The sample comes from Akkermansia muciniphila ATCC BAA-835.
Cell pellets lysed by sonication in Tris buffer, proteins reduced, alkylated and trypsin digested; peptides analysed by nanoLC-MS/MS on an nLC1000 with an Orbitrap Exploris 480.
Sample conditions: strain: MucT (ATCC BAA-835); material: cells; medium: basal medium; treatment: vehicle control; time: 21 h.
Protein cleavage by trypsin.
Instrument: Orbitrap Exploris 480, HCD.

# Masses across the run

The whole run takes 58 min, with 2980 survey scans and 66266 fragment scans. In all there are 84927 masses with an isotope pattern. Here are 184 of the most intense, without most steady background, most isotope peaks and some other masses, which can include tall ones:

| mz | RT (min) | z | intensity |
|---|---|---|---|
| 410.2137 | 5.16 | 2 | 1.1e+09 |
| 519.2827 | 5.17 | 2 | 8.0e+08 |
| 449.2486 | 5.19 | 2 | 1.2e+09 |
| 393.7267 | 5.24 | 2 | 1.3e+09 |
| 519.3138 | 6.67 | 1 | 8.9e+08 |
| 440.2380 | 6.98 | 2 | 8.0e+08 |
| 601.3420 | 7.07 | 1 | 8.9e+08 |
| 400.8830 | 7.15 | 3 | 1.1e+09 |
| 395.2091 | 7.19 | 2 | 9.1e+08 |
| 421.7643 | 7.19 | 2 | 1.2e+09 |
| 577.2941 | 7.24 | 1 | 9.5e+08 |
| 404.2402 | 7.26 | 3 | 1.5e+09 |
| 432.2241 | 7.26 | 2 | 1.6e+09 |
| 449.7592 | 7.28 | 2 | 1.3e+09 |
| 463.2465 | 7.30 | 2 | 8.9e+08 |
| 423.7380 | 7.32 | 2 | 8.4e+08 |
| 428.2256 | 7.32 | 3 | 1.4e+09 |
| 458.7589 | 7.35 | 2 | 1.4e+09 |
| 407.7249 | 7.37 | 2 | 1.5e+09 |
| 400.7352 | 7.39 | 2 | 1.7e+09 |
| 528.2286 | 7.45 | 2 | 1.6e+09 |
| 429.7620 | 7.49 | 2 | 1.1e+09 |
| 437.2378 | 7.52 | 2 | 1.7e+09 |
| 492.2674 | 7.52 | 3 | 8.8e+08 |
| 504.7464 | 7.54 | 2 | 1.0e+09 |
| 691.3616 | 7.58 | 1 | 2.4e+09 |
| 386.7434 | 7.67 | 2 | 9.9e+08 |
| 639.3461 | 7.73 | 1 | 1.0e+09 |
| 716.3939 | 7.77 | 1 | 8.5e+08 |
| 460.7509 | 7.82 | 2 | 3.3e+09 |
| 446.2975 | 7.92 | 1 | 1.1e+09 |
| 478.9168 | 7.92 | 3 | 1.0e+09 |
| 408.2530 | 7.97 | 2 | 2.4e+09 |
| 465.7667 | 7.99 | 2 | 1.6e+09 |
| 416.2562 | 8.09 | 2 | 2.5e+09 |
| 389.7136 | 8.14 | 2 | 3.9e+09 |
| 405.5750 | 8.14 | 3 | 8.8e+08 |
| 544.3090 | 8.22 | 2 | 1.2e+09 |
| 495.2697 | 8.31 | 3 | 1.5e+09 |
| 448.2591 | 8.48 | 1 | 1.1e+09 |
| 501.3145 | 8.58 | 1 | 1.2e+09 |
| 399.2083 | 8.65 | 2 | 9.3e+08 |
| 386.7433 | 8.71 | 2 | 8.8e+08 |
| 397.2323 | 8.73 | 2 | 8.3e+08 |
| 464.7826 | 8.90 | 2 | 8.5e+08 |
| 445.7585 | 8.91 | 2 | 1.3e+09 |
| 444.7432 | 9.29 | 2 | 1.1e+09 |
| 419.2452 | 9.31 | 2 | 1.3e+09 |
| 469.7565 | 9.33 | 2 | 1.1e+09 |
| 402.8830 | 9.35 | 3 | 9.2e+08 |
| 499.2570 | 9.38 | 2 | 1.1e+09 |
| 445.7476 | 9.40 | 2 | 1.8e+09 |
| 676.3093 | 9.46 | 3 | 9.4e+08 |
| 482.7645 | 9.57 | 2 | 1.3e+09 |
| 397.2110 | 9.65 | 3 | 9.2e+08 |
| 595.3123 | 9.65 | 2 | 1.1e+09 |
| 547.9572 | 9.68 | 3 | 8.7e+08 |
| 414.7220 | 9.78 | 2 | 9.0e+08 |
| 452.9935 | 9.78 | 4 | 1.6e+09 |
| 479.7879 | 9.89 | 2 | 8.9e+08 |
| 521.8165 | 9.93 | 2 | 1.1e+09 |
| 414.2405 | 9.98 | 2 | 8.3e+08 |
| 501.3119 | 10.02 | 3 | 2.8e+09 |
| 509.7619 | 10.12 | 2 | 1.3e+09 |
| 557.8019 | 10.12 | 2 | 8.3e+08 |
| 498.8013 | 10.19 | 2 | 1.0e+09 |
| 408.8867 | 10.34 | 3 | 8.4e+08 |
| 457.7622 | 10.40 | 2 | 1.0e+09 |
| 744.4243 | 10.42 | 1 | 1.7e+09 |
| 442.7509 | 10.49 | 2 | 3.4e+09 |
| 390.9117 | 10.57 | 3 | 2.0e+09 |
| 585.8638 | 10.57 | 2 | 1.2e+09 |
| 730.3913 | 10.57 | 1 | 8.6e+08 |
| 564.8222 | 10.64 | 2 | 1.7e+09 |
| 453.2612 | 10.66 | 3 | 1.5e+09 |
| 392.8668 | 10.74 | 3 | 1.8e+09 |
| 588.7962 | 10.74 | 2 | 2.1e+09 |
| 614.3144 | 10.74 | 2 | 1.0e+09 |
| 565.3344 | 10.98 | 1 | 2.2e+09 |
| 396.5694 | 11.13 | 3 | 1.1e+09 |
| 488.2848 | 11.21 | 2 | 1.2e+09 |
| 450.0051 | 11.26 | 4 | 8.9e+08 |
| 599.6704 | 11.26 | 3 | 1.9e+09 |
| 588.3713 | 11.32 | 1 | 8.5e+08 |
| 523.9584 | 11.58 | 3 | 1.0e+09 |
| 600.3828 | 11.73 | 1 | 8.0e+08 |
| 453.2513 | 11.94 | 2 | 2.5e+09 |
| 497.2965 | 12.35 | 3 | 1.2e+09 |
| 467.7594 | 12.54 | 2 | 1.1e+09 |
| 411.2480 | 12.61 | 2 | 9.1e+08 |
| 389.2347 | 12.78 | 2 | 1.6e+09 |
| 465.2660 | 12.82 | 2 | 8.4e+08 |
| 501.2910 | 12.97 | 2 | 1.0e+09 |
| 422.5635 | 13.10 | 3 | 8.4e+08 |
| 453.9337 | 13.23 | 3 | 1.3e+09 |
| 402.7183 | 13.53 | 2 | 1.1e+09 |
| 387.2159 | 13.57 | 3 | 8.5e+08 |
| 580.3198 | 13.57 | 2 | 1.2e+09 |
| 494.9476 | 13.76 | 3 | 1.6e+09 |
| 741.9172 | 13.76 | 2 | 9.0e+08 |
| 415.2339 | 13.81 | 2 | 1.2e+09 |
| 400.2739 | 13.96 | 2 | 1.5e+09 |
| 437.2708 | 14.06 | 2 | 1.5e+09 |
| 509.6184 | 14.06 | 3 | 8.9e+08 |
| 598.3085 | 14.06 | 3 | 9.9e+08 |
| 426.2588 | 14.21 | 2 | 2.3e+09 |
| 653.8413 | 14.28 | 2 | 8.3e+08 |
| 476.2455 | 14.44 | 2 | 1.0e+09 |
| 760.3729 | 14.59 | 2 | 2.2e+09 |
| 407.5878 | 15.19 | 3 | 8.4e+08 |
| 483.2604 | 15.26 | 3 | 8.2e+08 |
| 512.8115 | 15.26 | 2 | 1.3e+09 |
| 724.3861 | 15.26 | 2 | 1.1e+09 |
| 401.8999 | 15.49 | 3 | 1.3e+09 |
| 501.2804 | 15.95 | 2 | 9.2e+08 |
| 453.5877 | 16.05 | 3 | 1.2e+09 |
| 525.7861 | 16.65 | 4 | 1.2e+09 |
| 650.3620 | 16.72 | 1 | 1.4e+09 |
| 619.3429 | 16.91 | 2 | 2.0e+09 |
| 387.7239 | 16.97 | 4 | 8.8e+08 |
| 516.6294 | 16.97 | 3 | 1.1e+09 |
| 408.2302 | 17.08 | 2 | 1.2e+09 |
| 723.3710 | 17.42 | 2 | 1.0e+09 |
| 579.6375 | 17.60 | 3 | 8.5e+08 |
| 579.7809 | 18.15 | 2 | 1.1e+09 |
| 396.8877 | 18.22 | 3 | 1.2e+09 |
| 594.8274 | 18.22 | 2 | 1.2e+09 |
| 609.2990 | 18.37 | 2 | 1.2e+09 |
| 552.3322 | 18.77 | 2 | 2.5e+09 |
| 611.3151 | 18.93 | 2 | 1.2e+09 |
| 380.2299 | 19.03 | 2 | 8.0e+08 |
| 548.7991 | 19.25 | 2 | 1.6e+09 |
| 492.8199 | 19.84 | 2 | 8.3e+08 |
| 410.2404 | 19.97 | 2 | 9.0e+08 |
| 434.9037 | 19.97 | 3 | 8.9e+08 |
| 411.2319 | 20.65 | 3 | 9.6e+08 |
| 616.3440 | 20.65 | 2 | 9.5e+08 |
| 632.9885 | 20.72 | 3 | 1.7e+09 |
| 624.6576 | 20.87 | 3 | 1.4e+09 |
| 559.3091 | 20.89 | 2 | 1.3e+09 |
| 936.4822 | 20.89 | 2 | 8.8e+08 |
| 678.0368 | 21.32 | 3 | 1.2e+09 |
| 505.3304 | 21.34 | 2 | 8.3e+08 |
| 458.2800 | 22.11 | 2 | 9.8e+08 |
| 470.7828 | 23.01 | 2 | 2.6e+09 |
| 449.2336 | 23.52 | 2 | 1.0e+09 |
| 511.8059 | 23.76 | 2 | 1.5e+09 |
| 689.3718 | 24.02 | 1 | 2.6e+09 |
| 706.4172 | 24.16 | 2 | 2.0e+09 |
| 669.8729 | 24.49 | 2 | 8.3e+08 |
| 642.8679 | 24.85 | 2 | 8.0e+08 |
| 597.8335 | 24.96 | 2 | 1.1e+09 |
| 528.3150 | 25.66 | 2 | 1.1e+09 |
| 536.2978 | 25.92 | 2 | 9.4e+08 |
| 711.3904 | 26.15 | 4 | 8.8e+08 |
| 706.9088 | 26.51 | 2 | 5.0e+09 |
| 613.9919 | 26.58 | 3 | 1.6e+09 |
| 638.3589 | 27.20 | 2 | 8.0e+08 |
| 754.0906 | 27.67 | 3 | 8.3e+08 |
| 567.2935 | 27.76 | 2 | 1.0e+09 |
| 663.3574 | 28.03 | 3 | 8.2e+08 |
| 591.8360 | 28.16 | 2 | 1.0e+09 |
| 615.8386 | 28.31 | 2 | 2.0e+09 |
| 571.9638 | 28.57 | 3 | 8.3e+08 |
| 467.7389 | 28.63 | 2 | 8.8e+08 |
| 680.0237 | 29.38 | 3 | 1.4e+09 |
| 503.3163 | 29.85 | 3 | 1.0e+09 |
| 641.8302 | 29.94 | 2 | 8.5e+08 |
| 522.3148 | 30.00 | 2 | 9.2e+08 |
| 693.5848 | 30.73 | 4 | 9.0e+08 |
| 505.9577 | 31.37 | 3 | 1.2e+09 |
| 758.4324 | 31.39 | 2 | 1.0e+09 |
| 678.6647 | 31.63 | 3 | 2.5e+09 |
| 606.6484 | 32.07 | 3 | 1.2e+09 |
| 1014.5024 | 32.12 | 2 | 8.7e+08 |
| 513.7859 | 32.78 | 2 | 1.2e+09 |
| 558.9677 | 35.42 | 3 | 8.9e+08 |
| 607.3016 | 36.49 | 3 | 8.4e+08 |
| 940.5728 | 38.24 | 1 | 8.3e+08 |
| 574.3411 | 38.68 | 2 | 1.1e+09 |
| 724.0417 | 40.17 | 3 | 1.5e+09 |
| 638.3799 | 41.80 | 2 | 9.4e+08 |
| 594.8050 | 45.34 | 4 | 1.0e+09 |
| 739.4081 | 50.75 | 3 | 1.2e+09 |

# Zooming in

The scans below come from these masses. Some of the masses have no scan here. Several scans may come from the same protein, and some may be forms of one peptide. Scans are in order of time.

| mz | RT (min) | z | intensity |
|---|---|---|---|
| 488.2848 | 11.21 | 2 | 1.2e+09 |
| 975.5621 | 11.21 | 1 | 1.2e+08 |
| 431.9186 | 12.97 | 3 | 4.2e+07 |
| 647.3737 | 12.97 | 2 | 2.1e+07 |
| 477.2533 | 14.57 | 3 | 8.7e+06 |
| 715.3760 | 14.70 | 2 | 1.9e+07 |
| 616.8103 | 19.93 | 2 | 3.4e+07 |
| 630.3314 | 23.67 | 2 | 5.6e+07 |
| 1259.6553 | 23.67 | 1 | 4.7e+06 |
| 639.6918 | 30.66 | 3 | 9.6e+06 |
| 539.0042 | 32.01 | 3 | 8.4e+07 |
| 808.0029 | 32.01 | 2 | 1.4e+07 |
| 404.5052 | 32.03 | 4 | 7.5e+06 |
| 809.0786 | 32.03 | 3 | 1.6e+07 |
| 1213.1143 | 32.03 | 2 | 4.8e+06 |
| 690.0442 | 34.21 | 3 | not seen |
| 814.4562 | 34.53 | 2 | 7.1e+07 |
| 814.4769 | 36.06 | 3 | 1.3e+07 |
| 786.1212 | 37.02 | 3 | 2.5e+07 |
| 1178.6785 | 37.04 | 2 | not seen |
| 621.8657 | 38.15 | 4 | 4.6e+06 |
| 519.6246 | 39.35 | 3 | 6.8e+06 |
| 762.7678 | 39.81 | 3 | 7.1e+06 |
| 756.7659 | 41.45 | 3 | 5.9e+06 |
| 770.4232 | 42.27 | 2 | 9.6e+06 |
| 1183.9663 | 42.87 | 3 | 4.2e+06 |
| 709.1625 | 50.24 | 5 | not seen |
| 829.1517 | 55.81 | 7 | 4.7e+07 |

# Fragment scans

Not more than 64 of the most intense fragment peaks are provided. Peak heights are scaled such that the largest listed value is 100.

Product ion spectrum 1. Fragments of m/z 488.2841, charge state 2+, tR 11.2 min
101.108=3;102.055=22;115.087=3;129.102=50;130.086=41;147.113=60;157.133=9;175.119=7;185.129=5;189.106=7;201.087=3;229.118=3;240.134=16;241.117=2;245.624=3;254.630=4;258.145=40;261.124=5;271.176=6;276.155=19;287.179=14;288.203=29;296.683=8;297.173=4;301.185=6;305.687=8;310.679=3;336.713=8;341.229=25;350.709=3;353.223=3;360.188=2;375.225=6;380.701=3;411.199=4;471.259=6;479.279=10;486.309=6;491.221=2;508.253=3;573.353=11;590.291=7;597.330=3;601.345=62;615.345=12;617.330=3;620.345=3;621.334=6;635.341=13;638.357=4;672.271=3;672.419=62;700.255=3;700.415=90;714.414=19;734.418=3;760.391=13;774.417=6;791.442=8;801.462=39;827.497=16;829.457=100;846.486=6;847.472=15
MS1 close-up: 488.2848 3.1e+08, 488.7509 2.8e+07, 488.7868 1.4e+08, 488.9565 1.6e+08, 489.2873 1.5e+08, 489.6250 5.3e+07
Interpretation: ALRPYVEK
How sure: almost certain
Protein: Large ribosomal subunit protein bL17 (rplQ, B2UL54)
Fragment annotation: immonium K = 101.108, immonium E = 102.055, y1-H2O = 129.102, y1-NH3 = 130.086, y1 = 147.113, a2 = 157.133, b2 = 185.129, int. VE = 229.118, y2-H2O = 258.145, int. PY = 261.124, y2 = 276.155, b3 = 341.229, b6++ = 350.709, y3 = 375.225, parent-H2O++ = 479.279, a5 = 573.353, b5 = 601.345, y5-H2O = 617.330, y5 = 635.341, a6 = 672.419, b6 = 700.415, y6-NH3 = 774.417, y6 = 791.442, a7 = 801.462, b7 = 829.457
Likely co-fragmented peptide: QGKNPLIVEGKGPK [z=3] - y3 = 301.185, y6 = 615.345, y7 = 714.414, y8 = 827.497

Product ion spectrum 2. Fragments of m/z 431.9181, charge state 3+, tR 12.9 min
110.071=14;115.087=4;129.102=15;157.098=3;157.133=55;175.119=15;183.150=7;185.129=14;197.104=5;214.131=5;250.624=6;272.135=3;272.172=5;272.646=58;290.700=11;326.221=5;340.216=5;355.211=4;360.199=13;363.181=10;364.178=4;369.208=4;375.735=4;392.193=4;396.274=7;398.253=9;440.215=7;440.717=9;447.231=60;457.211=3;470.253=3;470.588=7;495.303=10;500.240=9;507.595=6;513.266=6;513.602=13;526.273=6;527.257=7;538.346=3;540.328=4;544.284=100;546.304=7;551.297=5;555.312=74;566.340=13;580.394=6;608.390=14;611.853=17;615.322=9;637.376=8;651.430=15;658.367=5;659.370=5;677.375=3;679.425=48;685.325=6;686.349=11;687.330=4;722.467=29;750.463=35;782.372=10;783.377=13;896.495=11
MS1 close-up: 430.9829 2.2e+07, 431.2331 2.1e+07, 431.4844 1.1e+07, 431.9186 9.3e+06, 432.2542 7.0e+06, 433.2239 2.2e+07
Interpretation: ALGRPIAAPSANR
How sure: almost certain
Protein: Threonylcarbamoyl-AMP synthase (Amuc_0269, B2UMG3)
Fragment annotation: a2 = 157.133, y1 = 175.119, b2 = 185.129, int. GR = 214.131, y2-NH3 = 272.135, y5++ = 272.646, b7++ = 340.216, y3 = 360.199, b8++ = 375.735, b4 = 398.253, y4 = 447.231, b5 = 495.303, y5-H2O = 526.273, y5-NH3 = 527.257, y5 = 544.284, y11-H2O++ = 546.304, y11++ = 555.312, a6 = 580.394, b6 = 608.390, y12++ = 611.853, y6 = 615.322, a7 = 651.430, b7 = 679.425, a8 = 722.467, b8 = 750.463, y9 = 896.495

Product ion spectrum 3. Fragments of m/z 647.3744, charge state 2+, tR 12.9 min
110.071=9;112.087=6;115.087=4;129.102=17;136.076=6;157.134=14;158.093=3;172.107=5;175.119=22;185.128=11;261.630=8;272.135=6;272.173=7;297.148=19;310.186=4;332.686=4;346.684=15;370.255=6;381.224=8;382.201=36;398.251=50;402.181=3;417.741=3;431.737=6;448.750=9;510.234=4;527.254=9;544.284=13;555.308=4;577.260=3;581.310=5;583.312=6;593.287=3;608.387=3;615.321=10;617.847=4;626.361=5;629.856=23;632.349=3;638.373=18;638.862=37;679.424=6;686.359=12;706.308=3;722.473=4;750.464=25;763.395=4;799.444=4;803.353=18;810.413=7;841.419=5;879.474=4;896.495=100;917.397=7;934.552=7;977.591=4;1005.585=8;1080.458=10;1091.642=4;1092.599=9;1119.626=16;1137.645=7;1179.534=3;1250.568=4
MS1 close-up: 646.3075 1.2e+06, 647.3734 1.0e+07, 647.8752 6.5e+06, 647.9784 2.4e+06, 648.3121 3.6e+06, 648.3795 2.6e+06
Same neutral mass as scan 2, in a different charge state and at about the same time. Shared peaks include scan 2's b6, b7, b8, y1, y5, y6, y9 and y11++.
Interpretation: ALGRPIAAPSANR
How sure: almost certain
Protein: Threonylcarbamoyl-AMP synthase (Amuc_0269, B2UMG3)
Fragment annotation: immonium R-NH3 = 112.087, a2 = 157.134, y1-NH3 = 158.093, y1 = 175.119, b2 = 185.128, y2-NH3 = 272.135, a4 = 370.255, b4-NH3 = 381.224, b4 = 398.251, y9++ = 448.750, y5-NH3 = 527.254, y5 = 544.284, y11++ = 555.308, b6 = 608.387, y6 = 615.321, parent-H2O++ = 638.373, parent-NH3++ = 638.862, b7 = 679.424, y7 = 686.359, b8 = 750.464, y8 = 799.444, y9-NH3 = 879.474, y9 = 896.495, b10 = 934.552, a11 = 977.591, b11 = 1005.585, y11-NH3 = 1092.599, b12 = 1119.626
Likely co-fragmented peptide: RNGGHAVAVYNPEDETGR [z=3] - y5 = 577.260, b6 = 593.287, b8 = 763.395, y7 = 803.353, y8 = 917.397, y9 = 1080.458, y10 = 1179.534, y11 = 1250.568

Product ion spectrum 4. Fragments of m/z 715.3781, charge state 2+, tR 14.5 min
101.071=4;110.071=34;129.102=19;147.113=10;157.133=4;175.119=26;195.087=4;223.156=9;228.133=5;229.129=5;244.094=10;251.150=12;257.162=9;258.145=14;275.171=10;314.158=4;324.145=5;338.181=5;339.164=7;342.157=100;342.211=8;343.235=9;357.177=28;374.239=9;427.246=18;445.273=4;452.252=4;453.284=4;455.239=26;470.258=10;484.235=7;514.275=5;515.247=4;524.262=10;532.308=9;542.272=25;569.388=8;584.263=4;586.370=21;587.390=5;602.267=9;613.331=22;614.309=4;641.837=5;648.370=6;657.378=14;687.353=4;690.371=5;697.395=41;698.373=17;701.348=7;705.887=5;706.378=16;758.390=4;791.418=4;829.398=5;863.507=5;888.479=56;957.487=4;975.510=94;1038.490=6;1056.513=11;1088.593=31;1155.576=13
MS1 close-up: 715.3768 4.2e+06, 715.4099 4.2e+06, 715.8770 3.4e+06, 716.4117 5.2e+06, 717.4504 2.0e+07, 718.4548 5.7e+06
Interpretation: FGHISPTSASAVQK
How sure: almost certain
Protein: Threonylcarbamoyl-AMP synthase (Amuc_0269, B2UMG3)
Fragment annotation: immonium Q = 101.071, immonium H = 110.071, y1-H2O = 129.102, y1 = 147.113, int. GH = 195.087, int. HI-CO = 223.156, int. VQ = 228.133, int. HI = 251.150, y2-H2O = 257.162, y2-NH3 = 258.145, y2 = 275.171, a3 = 314.158, b3-H2O = 324.145, int. HIS = 338.181, b3 = 342.157, int. PTSA = 357.177, y3 = 374.239, a4 = 427.246, y4 = 445.273, b4 = 455.239, b10-H2O++ = 484.235, a5 = 514.275, int. PTSASA = 515.247, b5-H2O = 524.262, y5 = 532.308, b5 = 542.272, y12++ = 613.331, y13++ = 641.837, y7 = 690.371, parent-H2O++ = 706.378, y8 = 791.418, y9 = 888.479, y10-H2O = 957.487, y10 = 975.510, b11-H2O = 1038.490, b11 = 1056.513, y11 = 1088.593, b12 = 1155.576

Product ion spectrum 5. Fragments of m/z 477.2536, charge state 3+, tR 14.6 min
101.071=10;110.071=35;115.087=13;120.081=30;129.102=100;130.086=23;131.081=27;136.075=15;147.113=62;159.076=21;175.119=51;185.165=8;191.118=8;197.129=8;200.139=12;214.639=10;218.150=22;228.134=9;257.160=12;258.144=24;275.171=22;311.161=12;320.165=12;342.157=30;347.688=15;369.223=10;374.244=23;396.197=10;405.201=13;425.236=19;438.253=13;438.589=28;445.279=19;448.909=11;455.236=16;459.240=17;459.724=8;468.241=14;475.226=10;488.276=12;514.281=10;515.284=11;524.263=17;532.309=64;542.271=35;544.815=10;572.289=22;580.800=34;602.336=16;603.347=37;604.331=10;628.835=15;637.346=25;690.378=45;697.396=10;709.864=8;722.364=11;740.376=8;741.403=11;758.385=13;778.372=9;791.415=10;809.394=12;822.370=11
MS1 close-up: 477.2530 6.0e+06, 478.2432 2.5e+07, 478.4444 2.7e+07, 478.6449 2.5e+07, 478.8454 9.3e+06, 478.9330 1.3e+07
Same neutral mass as scan 4, in a different charge state and at about the same time. Recurring here: scan 4's b5, y1, y2, y3, y4, y5, y7 and y8.
Interpretation: FGHISPTSASAVQK
How sure: almost certain
Protein: Threonylcarbamoyl-AMP synthase (Amuc_0269, B2UMG3)
Fragment annotation: immonium Q = 101.071, immonium H = 110.071, immonium F = 120.081, y1-H2O = 129.102, y1-NH3 = 130.086, int. SA-CO = 131.081, y1 = 147.113, int. SA = 159.076, int. VQ-CO = 200.139, int. VQ = 228.134, y2-H2O = 257.160, y2-NH3 = 258.144, y2 = 275.171, b6-H2O++ = 311.161, b6++ = 320.165, b3 = 342.157, y3 = 374.244, b8-H2O++ = 405.201, y4 = 445.279, b4 = 455.236, a5 = 514.281, y5-NH3 = 515.284, b5-H2O = 524.263, y5 = 532.309, b5 = 542.271, y6 = 603.347, y12-H2O++ = 604.331, y7 = 690.378, b7-H2O = 722.364, b7 = 740.376, y8 = 791.415, b8-H2O = 809.394

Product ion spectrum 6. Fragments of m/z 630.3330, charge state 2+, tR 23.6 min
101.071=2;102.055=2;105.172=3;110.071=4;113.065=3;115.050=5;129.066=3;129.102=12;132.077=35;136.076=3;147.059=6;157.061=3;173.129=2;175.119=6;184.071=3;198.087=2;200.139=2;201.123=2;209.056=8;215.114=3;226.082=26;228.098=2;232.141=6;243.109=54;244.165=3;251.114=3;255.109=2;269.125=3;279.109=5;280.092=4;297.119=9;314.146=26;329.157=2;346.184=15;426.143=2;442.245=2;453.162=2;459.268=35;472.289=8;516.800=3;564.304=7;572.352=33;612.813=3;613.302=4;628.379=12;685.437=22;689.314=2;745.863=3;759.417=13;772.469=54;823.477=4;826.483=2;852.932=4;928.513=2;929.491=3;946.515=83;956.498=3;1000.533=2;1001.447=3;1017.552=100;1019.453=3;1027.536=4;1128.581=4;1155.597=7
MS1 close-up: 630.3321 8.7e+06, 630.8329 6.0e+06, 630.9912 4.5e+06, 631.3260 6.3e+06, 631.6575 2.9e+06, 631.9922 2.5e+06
Interpretation: ANQACSLILNGR
How sure: almost certain
Protein: Large ribosomal subunit protein bL17 (rplQ, B2UL54)
Fragment annotation: immonium Q = 101.071, int. SL-CO = 173.129, y1 = 175.119, int. SL = 201.123, y2-NH3 = 215.114, y2 = 232.141, int. NQ = 243.109, b3-NH3 = 297.119, b3 = 314.146, y3-NH3 = 329.157, y3 = 346.184, y4-NH3 = 442.245, y4 = 459.268, y5 = 572.352, y6 = 685.437, y7 = 772.469, y9-H2O = 928.513, y9-NH3 = 929.491, y9 = 946.515

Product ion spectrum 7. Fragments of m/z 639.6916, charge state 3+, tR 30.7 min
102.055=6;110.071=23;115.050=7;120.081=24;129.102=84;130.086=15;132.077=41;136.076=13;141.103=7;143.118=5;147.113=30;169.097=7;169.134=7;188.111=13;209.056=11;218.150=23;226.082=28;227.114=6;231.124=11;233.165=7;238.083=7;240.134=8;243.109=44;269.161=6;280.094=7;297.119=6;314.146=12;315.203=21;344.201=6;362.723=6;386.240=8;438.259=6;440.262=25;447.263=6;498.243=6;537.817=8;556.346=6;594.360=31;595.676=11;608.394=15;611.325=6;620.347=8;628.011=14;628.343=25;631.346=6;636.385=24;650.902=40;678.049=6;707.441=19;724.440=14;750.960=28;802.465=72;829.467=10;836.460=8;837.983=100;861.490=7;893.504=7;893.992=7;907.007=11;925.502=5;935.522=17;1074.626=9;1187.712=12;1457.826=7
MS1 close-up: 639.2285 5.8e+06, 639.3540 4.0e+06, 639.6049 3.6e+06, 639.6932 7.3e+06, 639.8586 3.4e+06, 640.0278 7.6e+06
Interpretation: NQACSLILNGRITTTLAK
How sure: almost certain
Protein: Large ribosomal subunit protein bL17 (rplQ, B2UL54)
Fragment annotation: y1-H2O = 129.102, y1-NH3 = 130.086, y1 = 147.113, y2 = 218.150, b2-NH3 = 226.082, b2 = 243.109, b3-NH3 = 297.119, b3 = 314.146, y10++ = 537.817, y11++ = 594.360, y12++ = 650.902, y13++ = 707.441, y14++ = 750.960, y15++ = 802.465, y16-NH3++ = 829.467, y16++ = 837.983, y17-NH3++ = 893.504, y10 = 1074.626, y11 = 1187.712

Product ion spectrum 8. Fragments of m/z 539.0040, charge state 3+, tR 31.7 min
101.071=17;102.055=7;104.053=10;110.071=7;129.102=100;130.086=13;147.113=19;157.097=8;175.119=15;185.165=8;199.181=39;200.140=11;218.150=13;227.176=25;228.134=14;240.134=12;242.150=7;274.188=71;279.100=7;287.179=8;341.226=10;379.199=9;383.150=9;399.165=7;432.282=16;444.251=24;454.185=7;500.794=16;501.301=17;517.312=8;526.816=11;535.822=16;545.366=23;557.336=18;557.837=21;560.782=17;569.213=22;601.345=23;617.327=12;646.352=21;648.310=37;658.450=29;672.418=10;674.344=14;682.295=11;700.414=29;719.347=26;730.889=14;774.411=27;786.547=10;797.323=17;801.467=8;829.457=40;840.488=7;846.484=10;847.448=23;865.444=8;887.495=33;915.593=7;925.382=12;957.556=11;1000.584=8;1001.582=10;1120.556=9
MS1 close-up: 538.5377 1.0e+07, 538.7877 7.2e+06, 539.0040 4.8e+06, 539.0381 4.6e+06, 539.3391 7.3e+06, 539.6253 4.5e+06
Relative to scan 1, this peptide measures about 639.44 Da heavier. The peaks in common include that scan's b3, b5, b6, b7 and y1. Moved by the same mass: that scan's y2 to 915.593 (y8 here).
Interpretation: ALRPYVEKLITLAK
How sure: almost certain
Protein: Large ribosomal subunit protein bL17 (rplQ, B2UL54)
Fragment annotation: immonium E = 102.055, y1-H2O = 129.102, y1-NH3 = 130.086, y1 = 147.113, y2-H2O = 200.140, y2 = 218.150, b3 = 341.226, y4 = 432.282, b9-H2O++ = 526.816, b9++ = 535.822, y5 = 545.366, b5 = 601.345, int. PYVEK = 617.327, y6 = 658.450, a6 = 672.418, b6 = 700.414, y7 = 786.547, a7 = 801.467, b7 = 829.457, y8 = 915.593, b8 = 957.556

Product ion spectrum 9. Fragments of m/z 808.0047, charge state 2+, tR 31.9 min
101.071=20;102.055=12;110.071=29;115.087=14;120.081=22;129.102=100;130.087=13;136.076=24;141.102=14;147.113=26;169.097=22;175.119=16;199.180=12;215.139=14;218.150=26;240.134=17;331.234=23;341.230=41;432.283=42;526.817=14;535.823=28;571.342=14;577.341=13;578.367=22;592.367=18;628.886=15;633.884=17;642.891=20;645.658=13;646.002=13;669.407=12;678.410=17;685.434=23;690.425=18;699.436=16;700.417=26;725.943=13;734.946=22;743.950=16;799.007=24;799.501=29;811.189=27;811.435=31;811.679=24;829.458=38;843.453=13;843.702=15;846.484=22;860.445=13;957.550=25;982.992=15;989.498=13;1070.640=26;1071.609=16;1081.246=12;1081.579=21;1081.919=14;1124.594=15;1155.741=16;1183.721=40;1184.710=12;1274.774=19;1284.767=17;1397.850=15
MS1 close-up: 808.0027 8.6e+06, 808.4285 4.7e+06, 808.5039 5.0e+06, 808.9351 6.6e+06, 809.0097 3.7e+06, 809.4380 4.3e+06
The same neutral mass as scan 8, at another charge and at about the same time. The peaks in common include that scan's b3, b6, b7, b8, b9++, y1, y2 and y4.
Interpretation: ALRPYVEKLITLAK
How sure: almost certain
Protein: Large ribosomal subunit protein bL17 (rplQ, B2UL54)
Fragment annotation: immonium E = 102.055, y1-H2O = 129.102, y1-NH3 = 130.087, immonium Y = 136.076, y1 = 147.113, int. IT = 215.139, y2 = 218.150, y3 = 331.234, b3 = 341.230, y4 = 432.283, b9-H2O++ = 526.817, b9++ = 535.823, b10++ = 592.367, y11-H2O++ = 628.886, b11-H2O++ = 633.884, b11++ = 642.891, b12-H2O++ = 690.425, b12++ = 699.436, b6 = 700.417, b13-H2O++ = 725.943, b13++ = 734.946, parent-H2O++ = 799.007, b7 = 829.458, b8 = 957.550, b9 = 1070.640, b10 = 1183.721, y11 = 1274.774, b11 = 1284.767, b12 = 1397.850

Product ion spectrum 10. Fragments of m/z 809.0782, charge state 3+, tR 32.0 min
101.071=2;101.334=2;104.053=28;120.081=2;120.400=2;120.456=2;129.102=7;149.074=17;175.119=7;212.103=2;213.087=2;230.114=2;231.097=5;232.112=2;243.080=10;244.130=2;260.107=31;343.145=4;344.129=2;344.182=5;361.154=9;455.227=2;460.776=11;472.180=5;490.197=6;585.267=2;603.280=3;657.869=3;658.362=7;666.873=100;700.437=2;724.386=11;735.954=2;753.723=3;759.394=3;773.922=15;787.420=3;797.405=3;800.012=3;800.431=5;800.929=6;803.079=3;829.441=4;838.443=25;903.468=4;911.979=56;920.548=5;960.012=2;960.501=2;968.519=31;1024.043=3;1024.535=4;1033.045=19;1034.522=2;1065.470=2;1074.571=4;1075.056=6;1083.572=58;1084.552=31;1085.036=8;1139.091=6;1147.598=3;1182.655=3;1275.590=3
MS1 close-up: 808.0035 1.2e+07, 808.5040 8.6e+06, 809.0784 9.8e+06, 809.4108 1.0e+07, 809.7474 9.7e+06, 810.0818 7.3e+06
Interpretation: MQTELFEVDPLSDNRKLYAR
How sure: almost certain
Protein: Threonylcarbamoyl-AMP synthase (Amuc_0269, B2UMG3)
Fragment annotation: immonium Q = 101.071, immonium M = 104.053, immonium F = 120.081, y1 = 175.119, int. QT-H2O = 212.103, int. DP = 213.087, int. QT = 230.114, int. TE = 231.097, a2 = 232.112, b2-NH3 = 243.080, b2 = 260.107, b3-H2O = 343.145, b3-NH3 = 344.129, int. TEL = 344.182, b3 = 361.154, y7++ = 460.776, b4 = 490.197, b5-H2O = 585.267, b5 = 603.280, y11-H2O++ = 657.869, y11-NH3++ = 658.362, y11++ = 666.873, y12++ = 724.386, y13++ = 773.922, parent-H2O+++ = 803.079, y14-H2O++ = 829.441, y14++ = 838.443, y15-NH3++ = 903.468, y15++ = 911.979, y7 = 920.548, y16-NH3++ = 960.012, y16++ = 968.519, y17-H2O++ = 1024.043, y17-NH3++ = 1024.535, y17++ = 1033.045, y18-NH3++ = 1075.056, y18++ = 1083.572, y19-NH3++ = 1139.091, y19++ = 1147.598

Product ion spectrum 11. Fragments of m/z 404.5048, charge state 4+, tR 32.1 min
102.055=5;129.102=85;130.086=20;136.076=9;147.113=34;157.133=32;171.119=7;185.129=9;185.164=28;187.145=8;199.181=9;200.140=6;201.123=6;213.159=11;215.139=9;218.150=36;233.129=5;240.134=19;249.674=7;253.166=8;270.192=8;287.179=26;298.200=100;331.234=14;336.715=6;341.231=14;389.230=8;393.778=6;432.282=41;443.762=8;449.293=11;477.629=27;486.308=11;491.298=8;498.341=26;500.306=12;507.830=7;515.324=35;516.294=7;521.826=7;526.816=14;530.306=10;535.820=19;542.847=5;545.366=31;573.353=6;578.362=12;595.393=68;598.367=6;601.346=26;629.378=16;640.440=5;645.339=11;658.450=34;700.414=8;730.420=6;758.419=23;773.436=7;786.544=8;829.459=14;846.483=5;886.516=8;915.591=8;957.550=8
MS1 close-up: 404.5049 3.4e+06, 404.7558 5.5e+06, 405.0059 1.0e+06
The same neutral mass as scan 8, in a different charge state and at about the same time. Recurring here: that scan's b9++, y1, y2, y4, y5, y6, y7 and y8.
Interpretation: ALRPYVEKLITLAK
How sure: almost certain
Protein: Large ribosomal subunit protein bL17 (rplQ, B2UL54)
Fragment annotation: immonium E = 102.055, y1-H2O = 129.102, y1-NH3 = 130.086, immonium Y = 136.076, y1 = 147.113, a2 = 157.133, b3++ = 171.119, b2 = 185.129, int. IT-CO = 187.145, y2-H2O = 200.140, y2-NH3 = 201.123, int. IT = 215.139, y2 = 218.150, int. LR = 270.192, y3 = 331.234, b3 = 341.231, y7++ = 393.778, y4 = 432.282, y8-H2O++ = 449.293, y12+++ = 477.629, y9++ = 507.830, y13+++ = 515.324, int. RPYV = 516.294, b9-H2O++ = 526.816, int. LRPY = 530.306, b9++ = 535.820, y5 = 545.366, a5 = 573.353, b5 = 601.346, y11-NH3++ = 629.378, y6-H2O = 640.440, y6 = 658.450, b6 = 700.414, y7 = 786.544, b7 = 829.459, y8 = 915.591, b8 = 957.550

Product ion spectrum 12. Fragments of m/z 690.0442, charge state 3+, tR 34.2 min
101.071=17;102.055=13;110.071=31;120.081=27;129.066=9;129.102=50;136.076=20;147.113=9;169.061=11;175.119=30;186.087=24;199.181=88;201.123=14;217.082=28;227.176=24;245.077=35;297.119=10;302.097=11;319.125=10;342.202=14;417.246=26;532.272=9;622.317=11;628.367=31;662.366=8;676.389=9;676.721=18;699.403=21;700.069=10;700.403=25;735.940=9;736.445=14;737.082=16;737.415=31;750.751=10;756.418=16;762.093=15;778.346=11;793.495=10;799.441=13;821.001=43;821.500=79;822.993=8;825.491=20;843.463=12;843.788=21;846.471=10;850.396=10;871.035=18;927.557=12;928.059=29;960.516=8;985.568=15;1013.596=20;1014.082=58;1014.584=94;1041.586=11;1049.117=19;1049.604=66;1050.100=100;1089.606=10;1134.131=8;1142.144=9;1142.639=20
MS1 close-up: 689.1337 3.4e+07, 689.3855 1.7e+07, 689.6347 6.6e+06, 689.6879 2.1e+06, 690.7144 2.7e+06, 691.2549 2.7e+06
Interpretation: KPMLLLEPGENFAPVEGVK
How sure: highly likely
Protein: Threonylcarbamoyl-AMP synthase (Amuc_0269, B2UMG3)
Fragment annotation: immonium E = 102.055, immonium F = 120.081, y1-H2O = 129.102, y1 = 147.113, y12++ = 622.317, y6 = 628.367, y7 = 699.403, b7 = 825.491, y8 = 846.471, y9 = 960.516

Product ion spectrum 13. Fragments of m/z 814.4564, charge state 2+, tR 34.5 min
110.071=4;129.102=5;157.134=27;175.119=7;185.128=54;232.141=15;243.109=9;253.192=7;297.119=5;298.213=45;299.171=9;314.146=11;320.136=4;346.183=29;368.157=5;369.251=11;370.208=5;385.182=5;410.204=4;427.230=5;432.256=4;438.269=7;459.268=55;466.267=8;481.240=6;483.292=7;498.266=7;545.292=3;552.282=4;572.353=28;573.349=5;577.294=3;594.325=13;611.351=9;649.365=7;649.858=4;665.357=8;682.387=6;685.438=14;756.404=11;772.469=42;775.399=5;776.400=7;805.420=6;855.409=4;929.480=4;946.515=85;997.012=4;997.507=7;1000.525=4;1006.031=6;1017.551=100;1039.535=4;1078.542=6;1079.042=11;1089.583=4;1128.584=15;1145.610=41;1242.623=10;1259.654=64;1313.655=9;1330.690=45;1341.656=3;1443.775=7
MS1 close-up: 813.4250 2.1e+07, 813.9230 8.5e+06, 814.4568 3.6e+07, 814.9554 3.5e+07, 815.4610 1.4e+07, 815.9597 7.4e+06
Relative to scan 6, this peptide measures about 368.25 Da heavier. Shared peaks include that scan's y1, y2, y3, y4, y5, y6 and y7. Shifted by that mass: scan 6's b3 to 682.387 (b7 here).
Interpretation: ALLANQAC[Propionamide]SLILNGR
How sure: highly likely
Protein: Large ribosomal subunit protein bL17 (rplQ, B2UL54)
Fragment annotation: a2 = 157.134, y1 = 175.119, b2 = 185.128, y2 = 232.141, int. NQ = 243.109, b3 = 298.213, int. LAN = 299.171, int. ANQ = 314.146, y3 = 346.183, b4 = 369.251, int. ANQA = 385.182, int. LANQ = 427.230, y4 = 459.268, b5-NH3 = 466.267, b5 = 483.292, y5 = 572.353, b6-NH3 = 594.325, b6 = 611.351, b7-NH3 = 665.357, b7 = 682.387, y6 = 685.438, y7 = 772.469, y8-NH3 = 929.480, y8 = 946.515, y9-NH3 = 1000.525, y9 = 1017.551, y10-NH3 = 1128.584, y10 = 1145.610, y11-NH3 = 1242.623, y11 = 1259.654, y12-NH3 = 1313.655, y12 = 1330.690, y13 = 1443.775

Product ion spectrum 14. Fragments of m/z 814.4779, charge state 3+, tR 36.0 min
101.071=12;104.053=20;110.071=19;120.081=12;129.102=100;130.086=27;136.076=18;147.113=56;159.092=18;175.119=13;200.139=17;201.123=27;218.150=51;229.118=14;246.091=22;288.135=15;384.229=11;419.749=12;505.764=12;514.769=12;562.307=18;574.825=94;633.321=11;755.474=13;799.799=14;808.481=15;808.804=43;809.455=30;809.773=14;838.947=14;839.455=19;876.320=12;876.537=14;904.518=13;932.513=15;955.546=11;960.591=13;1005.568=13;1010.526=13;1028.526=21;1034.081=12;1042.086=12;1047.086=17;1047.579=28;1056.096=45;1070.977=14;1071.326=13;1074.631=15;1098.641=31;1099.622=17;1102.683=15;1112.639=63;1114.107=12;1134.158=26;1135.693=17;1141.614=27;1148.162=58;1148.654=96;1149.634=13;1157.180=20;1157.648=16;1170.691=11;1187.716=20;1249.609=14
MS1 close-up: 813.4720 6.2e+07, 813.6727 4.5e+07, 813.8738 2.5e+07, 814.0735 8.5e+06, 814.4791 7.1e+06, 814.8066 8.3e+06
Relative to scan 7, the neutral mass is about 524.36 Da heavier. Recurring here: that scan's y1, y2, y10 and y11.
Interpretation: RALLANQACSLILNGRITTTLAK
How sure: almost certain
Protein: Large ribosomal subunit protein bL17 (rplQ, B2UL54)
Fragment annotation: immonium Q = 101.071, y1-H2O = 129.102, y1-NH3 = 130.086, y1 = 147.113, y2-H2O = 200.139, y2-NH3 = 201.123, y2 = 218.150, b7++ = 384.229, b8++ = 419.749, b10-H2O++ = 505.764, b10++ = 514.769, b11-H2O++ = 562.307, parent-H2O+++ = 808.481, parent-NH3+++ = 808.804, b16-NH3++ = 839.455, b17++ = 904.518, y9 = 960.591, b19++ = 1005.568, b10-H2O = 1010.526, b10 = 1028.526, y20-H2O++ = 1042.086, b20-H2O++ = 1047.086, b20-NH3++ = 1047.579, b20++ = 1056.096, y10 = 1074.631, y21-H2O++ = 1098.641, b21++ = 1112.639, y22-H2O++ = 1134.158, b11 = 1141.614, b22++ = 1148.162, b22++ isotope = 1148.654, y11-NH3 = 1170.691, y11 = 1187.716

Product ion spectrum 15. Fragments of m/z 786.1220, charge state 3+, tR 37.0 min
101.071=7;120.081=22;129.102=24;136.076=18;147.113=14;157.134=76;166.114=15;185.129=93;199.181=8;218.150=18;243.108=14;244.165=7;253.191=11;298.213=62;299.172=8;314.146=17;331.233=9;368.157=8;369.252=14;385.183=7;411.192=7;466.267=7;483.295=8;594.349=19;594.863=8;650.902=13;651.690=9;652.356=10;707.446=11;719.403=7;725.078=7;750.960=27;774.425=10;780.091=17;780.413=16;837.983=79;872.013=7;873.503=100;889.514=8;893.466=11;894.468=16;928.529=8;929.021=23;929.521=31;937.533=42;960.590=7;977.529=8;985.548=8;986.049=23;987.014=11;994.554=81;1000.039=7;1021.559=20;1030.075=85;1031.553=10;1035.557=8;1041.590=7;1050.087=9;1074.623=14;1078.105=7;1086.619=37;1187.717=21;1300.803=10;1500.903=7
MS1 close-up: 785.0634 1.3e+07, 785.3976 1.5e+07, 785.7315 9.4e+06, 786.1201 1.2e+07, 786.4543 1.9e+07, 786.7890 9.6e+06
Against scan 13, the neutral mass is about 728.45 Da heavier. The peaks in common include scan 13's b2, b3, b4 and b5. Shifted by that mass: scan 13's y2 to 960.590 (y9 here), y3 to 1074.623 (y10 here), y4 to 1187.717 (y11 here), y5 to 1300.803 (y12 here), y7 to 1500.903 (y14 here).
Interpretation: ALLANQAC[Propionamide]SLILNGRITTTLAK
How sure: highly likely
Protein: Large ribosomal subunit protein bL17 (rplQ, B2UL54)
Fragment annotation: immonium Q = 101.071, y1-H2O = 129.102, y1 = 147.113, a2 = 157.134, b2 = 185.129, y2 = 218.150, int. NQ = 243.108, b3 = 298.213, int. LAN = 299.172, int. ANQ = 314.146, y3 = 331.233, b4 = 369.252, int. ANQA = 385.183, b5-NH3 = 466.267, b5 = 483.295, y12++ = 650.902, y13++ = 707.446, y14++ = 750.960, y15++ = 837.983, y16++ = 873.503, y17-H2O++ = 928.529, y17-NH3++ = 929.021, y17-NH3++ isotope = 929.521, y17++ = 937.533, y9 = 960.590, y18-H2O++ = 985.548, y18-NH3++ = 986.049, y18++ = 994.554, y19-NH3++ = 1021.559, y19++ = 1030.075, y10 = 1074.623, y20-NH3++ = 1078.105, y20++ = 1086.619, y11 = 1187.717, y12 = 1300.803, y14 = 1500.903

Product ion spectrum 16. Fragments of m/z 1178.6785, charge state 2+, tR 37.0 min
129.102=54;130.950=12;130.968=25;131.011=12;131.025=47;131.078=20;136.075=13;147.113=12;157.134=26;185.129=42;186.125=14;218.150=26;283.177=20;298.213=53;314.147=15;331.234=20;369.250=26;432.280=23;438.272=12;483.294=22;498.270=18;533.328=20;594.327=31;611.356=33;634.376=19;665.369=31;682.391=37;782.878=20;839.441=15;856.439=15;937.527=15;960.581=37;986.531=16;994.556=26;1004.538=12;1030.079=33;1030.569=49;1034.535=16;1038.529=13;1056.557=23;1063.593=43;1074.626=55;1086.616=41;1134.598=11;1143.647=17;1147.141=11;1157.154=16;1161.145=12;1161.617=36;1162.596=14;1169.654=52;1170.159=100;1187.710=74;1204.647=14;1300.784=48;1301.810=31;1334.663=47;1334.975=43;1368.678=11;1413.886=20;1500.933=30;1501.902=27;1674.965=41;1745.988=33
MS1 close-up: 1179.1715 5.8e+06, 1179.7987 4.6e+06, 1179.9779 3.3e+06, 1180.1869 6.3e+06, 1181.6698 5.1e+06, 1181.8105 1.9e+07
The same neutral mass as scan 15, in a different charge state and at about the same time. Recurring here: that scan's y10, y11, y12, y14, y17++, y18++, y19++ and y20++.
Interpretation: ALLANQAC[Propionamide]SLILNGRITTTLAK
How sure: highly likely
Protein: Large ribosomal subunit protein bL17 (rplQ, B2UL54)
Fragment annotation: y1-H2O = 129.102, y1 = 147.113, a2 = 157.134, b2 = 185.129, y2 = 218.150, b3 = 298.213, int. ANQ = 314.147, y3 = 331.234, b4 = 369.250, y4 = 432.280, b5 = 483.294, y5 = 533.328, b6-NH3 = 594.327, b6 = 611.356, y6 = 634.376, b7-NH3 = 665.369, b7 = 682.391, b8 = 856.439, y17++ = 937.527, y9 = 960.581, y18++ = 994.556, b19-H2O++ = 1004.538, y19++ = 1030.079, b10-H2O = 1038.529, b10 = 1056.557, y10 = 1074.626, y20++ = 1086.616, b11 = 1169.654, parent-NH3++ = 1170.159, y11 = 1187.710, y12 = 1300.784, y13 = 1413.886, y14 = 1500.933, y15 = 1674.965, y16 = 1745.988

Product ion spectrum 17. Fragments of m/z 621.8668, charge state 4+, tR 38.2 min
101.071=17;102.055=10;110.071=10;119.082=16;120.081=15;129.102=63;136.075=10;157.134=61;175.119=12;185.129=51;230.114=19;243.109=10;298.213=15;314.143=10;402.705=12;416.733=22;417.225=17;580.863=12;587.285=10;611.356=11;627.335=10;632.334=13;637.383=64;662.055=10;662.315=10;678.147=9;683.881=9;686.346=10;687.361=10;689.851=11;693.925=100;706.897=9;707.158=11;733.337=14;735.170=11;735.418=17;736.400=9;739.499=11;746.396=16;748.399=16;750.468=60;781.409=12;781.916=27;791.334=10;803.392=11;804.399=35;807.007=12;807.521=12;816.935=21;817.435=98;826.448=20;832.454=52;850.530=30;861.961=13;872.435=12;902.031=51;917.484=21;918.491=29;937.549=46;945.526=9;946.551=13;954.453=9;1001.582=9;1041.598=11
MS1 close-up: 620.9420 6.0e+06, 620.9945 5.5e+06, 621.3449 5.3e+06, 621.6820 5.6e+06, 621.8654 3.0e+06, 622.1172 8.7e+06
Against scan 15, this peptide measures about 128.09 Da heavier. The peaks in common include scan 15's b2 and b3. Moved by the same mass, divided by the ion's charge: scan 15's y15++ to 902.031 (y17++ here), y16++ to 937.549 (y18++ here), y17++ to 1001.582 (y19++ here).
Interpretation: ALLANQACSLILNGRITTTLAKAK
How sure: highly likely
Protein: Large ribosomal subunit protein bL17 (rplQ, B2UL54)
Fragment annotation: immonium Q = 101.071, y1-H2O = 129.102, a2 = 157.134, b2 = 185.129, b3 = 298.213, b6 = 611.356, y12++ = 637.383, y13++ = 693.925, y14++ = 750.468, y15++ = 807.007, y16++ = 850.530, b9 = 872.435, y17++ = 902.031, y18++ = 937.549, y19++ = 1001.582

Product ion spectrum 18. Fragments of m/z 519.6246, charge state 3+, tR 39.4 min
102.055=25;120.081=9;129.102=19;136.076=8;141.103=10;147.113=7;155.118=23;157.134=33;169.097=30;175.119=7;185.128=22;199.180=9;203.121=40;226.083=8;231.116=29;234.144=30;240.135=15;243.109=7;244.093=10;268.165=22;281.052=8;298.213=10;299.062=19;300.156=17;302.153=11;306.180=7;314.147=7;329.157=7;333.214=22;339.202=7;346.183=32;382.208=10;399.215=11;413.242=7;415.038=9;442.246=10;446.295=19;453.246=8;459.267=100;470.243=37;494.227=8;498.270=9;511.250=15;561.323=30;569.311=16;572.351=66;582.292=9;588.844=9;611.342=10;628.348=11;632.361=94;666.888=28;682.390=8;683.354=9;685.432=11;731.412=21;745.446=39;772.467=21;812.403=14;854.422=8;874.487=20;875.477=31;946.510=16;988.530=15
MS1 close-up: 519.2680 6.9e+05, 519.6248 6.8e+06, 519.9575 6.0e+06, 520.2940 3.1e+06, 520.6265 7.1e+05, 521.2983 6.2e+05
Against scan 13, the neutral mass is about 71.05 Da lighter. Shared peaks include that scan's b3, b7, y1, y3, y4, y5, y6 and y7. Moved by the same mass: scan 13's y8 to 875.477, y9 to 946.510.
Interpretation: ALLANQACSLILNGR
How sure: almost certain
Protein: Large ribosomal subunit protein bL17 (rplQ, B2UL54)
Fragment annotation: a2 = 157.134, y1 = 175.119, b2 = 185.128, b3 = 298.213, int. ANQ = 314.147, y3-NH3 = 329.157, y3 = 346.183, y4-NH3 = 442.246, y4 = 459.267, y5 = 572.351, b7 = 682.390, y6 = 685.432, y7 = 772.467, b9-H2O = 854.422, y8 = 875.477, y9 = 946.510
Likely co-fragmented peptide: VMAPAVNELADIVSK [z=3] - y1 = 147.113, b2 = 231.116, y2 = 234.144, b3 = 302.153, y3 = 333.214, y4 = 446.295, b5 = 470.243, y5 = 561.323, b6 = 569.311, y6 = 632.361, b7 = 683.354, y7 = 745.446, b8 = 812.403, y8 = 874.487, y9 = 988.530

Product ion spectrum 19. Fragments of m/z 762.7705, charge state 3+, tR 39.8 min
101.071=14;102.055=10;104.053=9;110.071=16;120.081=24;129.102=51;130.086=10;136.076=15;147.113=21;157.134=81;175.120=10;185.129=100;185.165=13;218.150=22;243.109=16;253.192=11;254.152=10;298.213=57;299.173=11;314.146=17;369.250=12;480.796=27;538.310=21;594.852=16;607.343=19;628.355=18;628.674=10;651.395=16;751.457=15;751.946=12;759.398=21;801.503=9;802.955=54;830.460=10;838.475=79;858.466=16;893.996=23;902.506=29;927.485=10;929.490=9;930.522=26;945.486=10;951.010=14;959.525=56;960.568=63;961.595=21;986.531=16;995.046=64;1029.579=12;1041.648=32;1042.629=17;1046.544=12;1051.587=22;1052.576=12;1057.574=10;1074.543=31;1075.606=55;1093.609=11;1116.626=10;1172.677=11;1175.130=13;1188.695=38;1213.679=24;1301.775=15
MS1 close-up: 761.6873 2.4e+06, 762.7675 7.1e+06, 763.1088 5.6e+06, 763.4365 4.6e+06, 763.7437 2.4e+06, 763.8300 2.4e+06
Relative to scan 16, this peptide measures about 70.05 Da lighter. Recurring here: that scan's b2, b3, b4, y1 and y2. Moved by the same mass, divided by the ion's charge: scan 16's y17++ to 902.506, y18++ to 959.525, y19++ to 995.046, y20++ to 1051.587.
Interpretation: ALLANQACSLILN[Deamidated]GRITTTLAK
How sure: highly likely
Protein: Large ribosomal subunit protein bL17 (rplQ, B2UL54)
Fragment annotation: immonium Q = 101.071, y1-H2O = 129.102, y1-NH3 = 130.086, y1 = 147.113, a2 = 157.134, b2 = 185.129, y2 = 218.150, int. NQ = 243.109, b3 = 298.213, int. LAN = 299.173, int. ANQ = 314.146, b4 = 369.250, y9++ = 480.796, y10++ = 538.310, y11++ = 594.852, y12++ = 651.395, y14++ = 751.457, y15++ = 802.955, y16++ = 838.475, y17-NH3++ = 893.996, y17++ = 902.506, y18-NH3++ = 951.010, y18++ = 959.525, y19-NH3++ = 986.531, y19++ = 995.046, y20++ = 1051.587, y10 = 1075.606, y11 = 1188.695, y12 = 1301.775

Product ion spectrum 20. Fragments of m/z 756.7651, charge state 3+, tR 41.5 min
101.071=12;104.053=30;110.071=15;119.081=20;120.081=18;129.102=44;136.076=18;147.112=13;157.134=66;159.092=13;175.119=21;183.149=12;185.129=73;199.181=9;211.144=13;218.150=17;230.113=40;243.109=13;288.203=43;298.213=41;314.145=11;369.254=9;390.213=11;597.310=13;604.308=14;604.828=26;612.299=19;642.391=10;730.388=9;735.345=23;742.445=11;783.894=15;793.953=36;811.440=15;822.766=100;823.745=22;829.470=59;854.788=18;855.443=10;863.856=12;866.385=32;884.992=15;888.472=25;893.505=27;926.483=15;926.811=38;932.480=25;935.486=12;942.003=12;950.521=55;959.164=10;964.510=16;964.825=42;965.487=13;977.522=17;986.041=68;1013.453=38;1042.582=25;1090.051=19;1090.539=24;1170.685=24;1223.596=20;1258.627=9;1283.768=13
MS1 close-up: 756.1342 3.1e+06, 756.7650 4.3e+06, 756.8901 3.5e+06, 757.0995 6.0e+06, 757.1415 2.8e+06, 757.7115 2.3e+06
Against scan 19, the neutral mass is about 18.02 Da lighter. The peaks in common include scan 19's b2, b3, b4, y1 and y2. Shifted by that mass, divided by the ion's charge: that scan's y11 to 1170.685, y12 to 1283.768, y12++ to 642.391, y14++ to 742.445, y15++ to 793.953.
Interpretation: ALLANQACSLILN[Ammonia-loss]GRITTTLAK
How sure: more likely than not
Protein: Large ribosomal subunit protein bL17 (rplQ, B2UL54), if the peptide is right
Fragment annotation: immonium Q = 101.071, y1-H2O = 129.102, y1 = 147.112, a2 = 157.134, b2 = 185.129, y2 = 218.150, b3 = 298.213, int. ANQ = 314.145, b4 = 369.254, y12++ = 642.391, y14++ = 742.445, y15++ = 793.953, y16++ = 829.470, y17-NH3++ = 884.992, y17++ = 893.505, y18-NH3++ = 942.003, y18++ = 950.521, y19-NH3++ = 977.522, y19++ = 986.041, y20++ = 1042.582, y11 = 1170.685, y12 = 1283.768

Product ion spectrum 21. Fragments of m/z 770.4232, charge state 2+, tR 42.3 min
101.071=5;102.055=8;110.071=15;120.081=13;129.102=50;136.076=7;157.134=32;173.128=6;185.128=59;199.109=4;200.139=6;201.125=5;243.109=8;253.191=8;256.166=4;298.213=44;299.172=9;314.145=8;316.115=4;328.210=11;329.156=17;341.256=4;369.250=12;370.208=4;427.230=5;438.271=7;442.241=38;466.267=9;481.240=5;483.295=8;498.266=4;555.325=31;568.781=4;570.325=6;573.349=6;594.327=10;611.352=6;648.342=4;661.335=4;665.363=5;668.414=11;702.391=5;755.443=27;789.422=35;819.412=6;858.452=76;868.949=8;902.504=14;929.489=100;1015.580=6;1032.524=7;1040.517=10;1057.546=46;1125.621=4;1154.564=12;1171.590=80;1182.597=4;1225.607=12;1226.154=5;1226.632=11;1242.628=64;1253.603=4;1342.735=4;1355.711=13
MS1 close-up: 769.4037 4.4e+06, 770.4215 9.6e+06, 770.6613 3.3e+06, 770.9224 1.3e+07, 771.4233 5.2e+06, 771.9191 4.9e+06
Relative to scan 18, the neutral mass is about 17.02 Da lighter. Shared peaks include scan 18's b2 and b3. Moved by the same mass: scan 18's y3 to 329.156, y4 to 442.241, y5 to 555.325, y6 to 668.414, y7 to 755.443.
Interpretation: ALLANQACSLILN[Ammonia-loss]GR
How sure: more likely than not
Protein: Large ribosomal subunit protein bL17 (rplQ, B2UL54), if the peptide is right
Fragment annotation: immonium Q = 101.071, a2 = 157.134, int. SL-CO = 173.128, b2 = 185.128, int. SL = 201.125, int. NQ = 243.109, b3 = 298.213, int. LAN = 299.172, int. ANQ = 314.145, y3 = 329.156, a4 = 341.256, b4 = 369.250, int. LANQ = 427.230, y4 = 442.241, b5-NH3 = 466.267, b5 = 483.295, y5 = 555.325, b6-NH3 = 594.327, b6 = 611.352, b7-NH3 = 665.363, y6 = 668.414, y7 = 755.443, y8 = 858.452, y9 = 929.489, y10-NH3 = 1040.517, y10 = 1057.546, y11-NH3 = 1154.564, y11 = 1171.590, y12-NH3 = 1225.607, y12 = 1242.628, y13 = 1355.711

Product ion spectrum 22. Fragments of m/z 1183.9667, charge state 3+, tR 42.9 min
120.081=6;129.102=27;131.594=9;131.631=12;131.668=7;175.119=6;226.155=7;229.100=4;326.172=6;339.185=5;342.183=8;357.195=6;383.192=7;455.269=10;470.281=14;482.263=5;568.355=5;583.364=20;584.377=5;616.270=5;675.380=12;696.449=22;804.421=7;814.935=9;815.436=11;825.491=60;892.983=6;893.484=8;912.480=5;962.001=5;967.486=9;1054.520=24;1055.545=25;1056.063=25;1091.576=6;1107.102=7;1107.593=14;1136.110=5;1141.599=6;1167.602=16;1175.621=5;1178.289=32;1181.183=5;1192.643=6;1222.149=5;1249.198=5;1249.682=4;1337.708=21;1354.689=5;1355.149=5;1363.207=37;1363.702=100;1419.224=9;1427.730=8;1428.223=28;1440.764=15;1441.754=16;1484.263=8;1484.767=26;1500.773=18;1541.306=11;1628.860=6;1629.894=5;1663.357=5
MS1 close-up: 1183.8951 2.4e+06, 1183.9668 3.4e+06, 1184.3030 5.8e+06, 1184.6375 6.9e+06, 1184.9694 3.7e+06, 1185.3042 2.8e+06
Against scan 12, the neutral mass is about 1481.77 Da heavier. The peaks in common include that scan's b7. Shifted by that mass, divided by the ion's charge: scan 12's y1 to 1628.860 (y15 here), y12++ to 1363.207 (y26++ here).
Interpretation: KPMLLLEPGENFAPVEGVKYGLLSYEGTSALAR
How sure: almost certain
Protein: Threonylcarbamoyl-AMP synthase (Amuc_0269, B2UMG3)
Fragment annotation: immonium F = 120.081, y1 = 175.119, b2 = 226.155, int. PM = 229.100, int. PVE = 326.172, b3-H2O = 339.185, int. PML = 342.183, b3 = 357.195, int. PVEG = 383.192, int. PMLL = 455.269, b4 = 470.281, int. PVEGV = 482.263, int. PMLLL = 568.355, b5 = 583.364, int. PGENFA = 616.270, y7 = 675.380, b6 = 696.449, y8 = 804.421, y15++ = 814.935, y15++ isotope = 815.436, b7 = 825.491, y17++ = 892.983, y17++ isotope = 893.484, y9 = 967.486, y10 = 1054.520, b10-NH3 = 1091.576, y11 = 1167.602, parent-NH3+++ = 1178.289, y13 = 1337.708, y26-NH3++ = 1354.689, y26++ = 1363.207, y26++ isotope = 1363.702, y27++ = 1427.730, b13 = 1440.764, y28++ = 1484.263, y28++ isotope = 1484.767, y14 = 1500.773, y15 = 1628.860

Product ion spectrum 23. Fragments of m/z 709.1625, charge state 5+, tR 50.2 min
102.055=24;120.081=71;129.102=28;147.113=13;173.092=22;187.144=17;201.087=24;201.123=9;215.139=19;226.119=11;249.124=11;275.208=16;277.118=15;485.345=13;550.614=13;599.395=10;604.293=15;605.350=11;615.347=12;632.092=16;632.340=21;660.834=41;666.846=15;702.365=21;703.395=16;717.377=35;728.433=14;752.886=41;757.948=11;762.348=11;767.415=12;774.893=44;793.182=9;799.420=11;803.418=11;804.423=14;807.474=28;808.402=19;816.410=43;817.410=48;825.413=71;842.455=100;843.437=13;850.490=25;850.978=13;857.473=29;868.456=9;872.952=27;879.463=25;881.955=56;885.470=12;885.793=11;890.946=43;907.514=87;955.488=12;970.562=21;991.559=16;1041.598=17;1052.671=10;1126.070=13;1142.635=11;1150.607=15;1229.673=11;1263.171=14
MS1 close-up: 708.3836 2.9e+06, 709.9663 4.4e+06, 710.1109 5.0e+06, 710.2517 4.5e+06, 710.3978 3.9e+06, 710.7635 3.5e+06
Interpretation: none found

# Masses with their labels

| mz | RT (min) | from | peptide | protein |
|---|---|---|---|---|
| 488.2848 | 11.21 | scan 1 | ALRPYVEK | rplQ |
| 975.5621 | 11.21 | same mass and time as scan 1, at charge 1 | ALRPYVEK | rplQ |
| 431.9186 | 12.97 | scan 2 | ALGRPIAAPSANR | Threonylcarbamoyl-AMP synthase (B2UMG3) |
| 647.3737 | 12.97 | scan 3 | ALGRPIAAPSANR | Threonylcarbamoyl-AMP synthase (B2UMG3) |
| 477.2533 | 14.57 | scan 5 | FGHISPTSASAVQK | Threonylcarbamoyl-AMP synthase (B2UMG3) |
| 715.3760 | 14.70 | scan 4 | FGHISPTSASAVQK | Threonylcarbamoyl-AMP synthase (B2UMG3) |
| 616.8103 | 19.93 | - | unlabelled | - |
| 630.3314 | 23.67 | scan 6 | ANQACSLILNGR | rplQ |
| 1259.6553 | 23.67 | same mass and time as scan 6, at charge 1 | ANQACSLILNGR | rplQ |
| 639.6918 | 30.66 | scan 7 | NQACSLILNGRITTTLAK | rplQ |
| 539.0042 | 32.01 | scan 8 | ALRPYVEKLITLAK | rplQ |
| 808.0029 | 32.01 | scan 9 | ALRPYVEKLITLAK | rplQ |
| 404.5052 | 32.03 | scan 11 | ALRPYVEKLITLAK | rplQ |
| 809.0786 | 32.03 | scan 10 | MQTELFEVDPLSDNRKLYAR | Threonylcarbamoyl-AMP synthase (B2UMG3) |
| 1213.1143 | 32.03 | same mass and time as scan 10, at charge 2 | MQTELFEVDPLSDNRKLYAR | Threonylcarbamoyl-AMP synthase (B2UMG3) |
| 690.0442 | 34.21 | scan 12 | KPMLLLEPGENFAPVEGVK | Threonylcarbamoyl-AMP synthase (B2UMG3) |
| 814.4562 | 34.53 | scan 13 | ALLANQAC[Propionamide]SLILNGR | rplQ |
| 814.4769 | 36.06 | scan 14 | RALLANQACSLILNGRITTTLAK | rplQ |
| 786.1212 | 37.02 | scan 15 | ALLANQAC[Propionamide]SLILNGRITTTLAK | rplQ |
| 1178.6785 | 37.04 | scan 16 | ALLANQAC[Propionamide]SLILNGRITTTLAK | rplQ |
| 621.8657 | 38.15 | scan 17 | ALLANQACSLILNGRITTTLAKAK | rplQ |
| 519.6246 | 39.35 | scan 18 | ALLANQACSLILNGR | rplQ |
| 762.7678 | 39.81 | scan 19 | ALLANQACSLILN[Deamidated]GRITTTLAK | rplQ |
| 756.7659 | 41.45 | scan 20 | ALLANQACSLILN[Ammonia-loss]GRITTTLAK (uncertain) | rplQ, if the peptide is right |
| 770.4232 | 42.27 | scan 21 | ALLANQACSLILN[Ammonia-loss]GR (uncertain) | rplQ, if the peptide is right |
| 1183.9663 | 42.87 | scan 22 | KPMLLLEPGENFAPVEGVKYGLLSYEGTSALAR | Threonylcarbamoyl-AMP synthase (B2UMG3) |
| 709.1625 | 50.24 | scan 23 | unlabelled | - |
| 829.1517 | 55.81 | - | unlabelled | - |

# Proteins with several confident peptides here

- Scans 1, 6, 7, 8, 9, 11, 13, 14, 15, 16, 17, 18 and 19: 8 peptides of Large ribosomal subunit protein bL17 (rplQ, B2UL54). These scans cover residues 18-56 of its 136 residues. Scans 20 and 21 may belong here too.
- Scans 2, 3, 4, 5, 10, 12 and 22: 5 peptides of Threonylcarbamoyl-AMP synthase (Amuc_0269, B2UMG3). These scans cover residues 1-20, 139-165 and 250-282 of its 348 residues.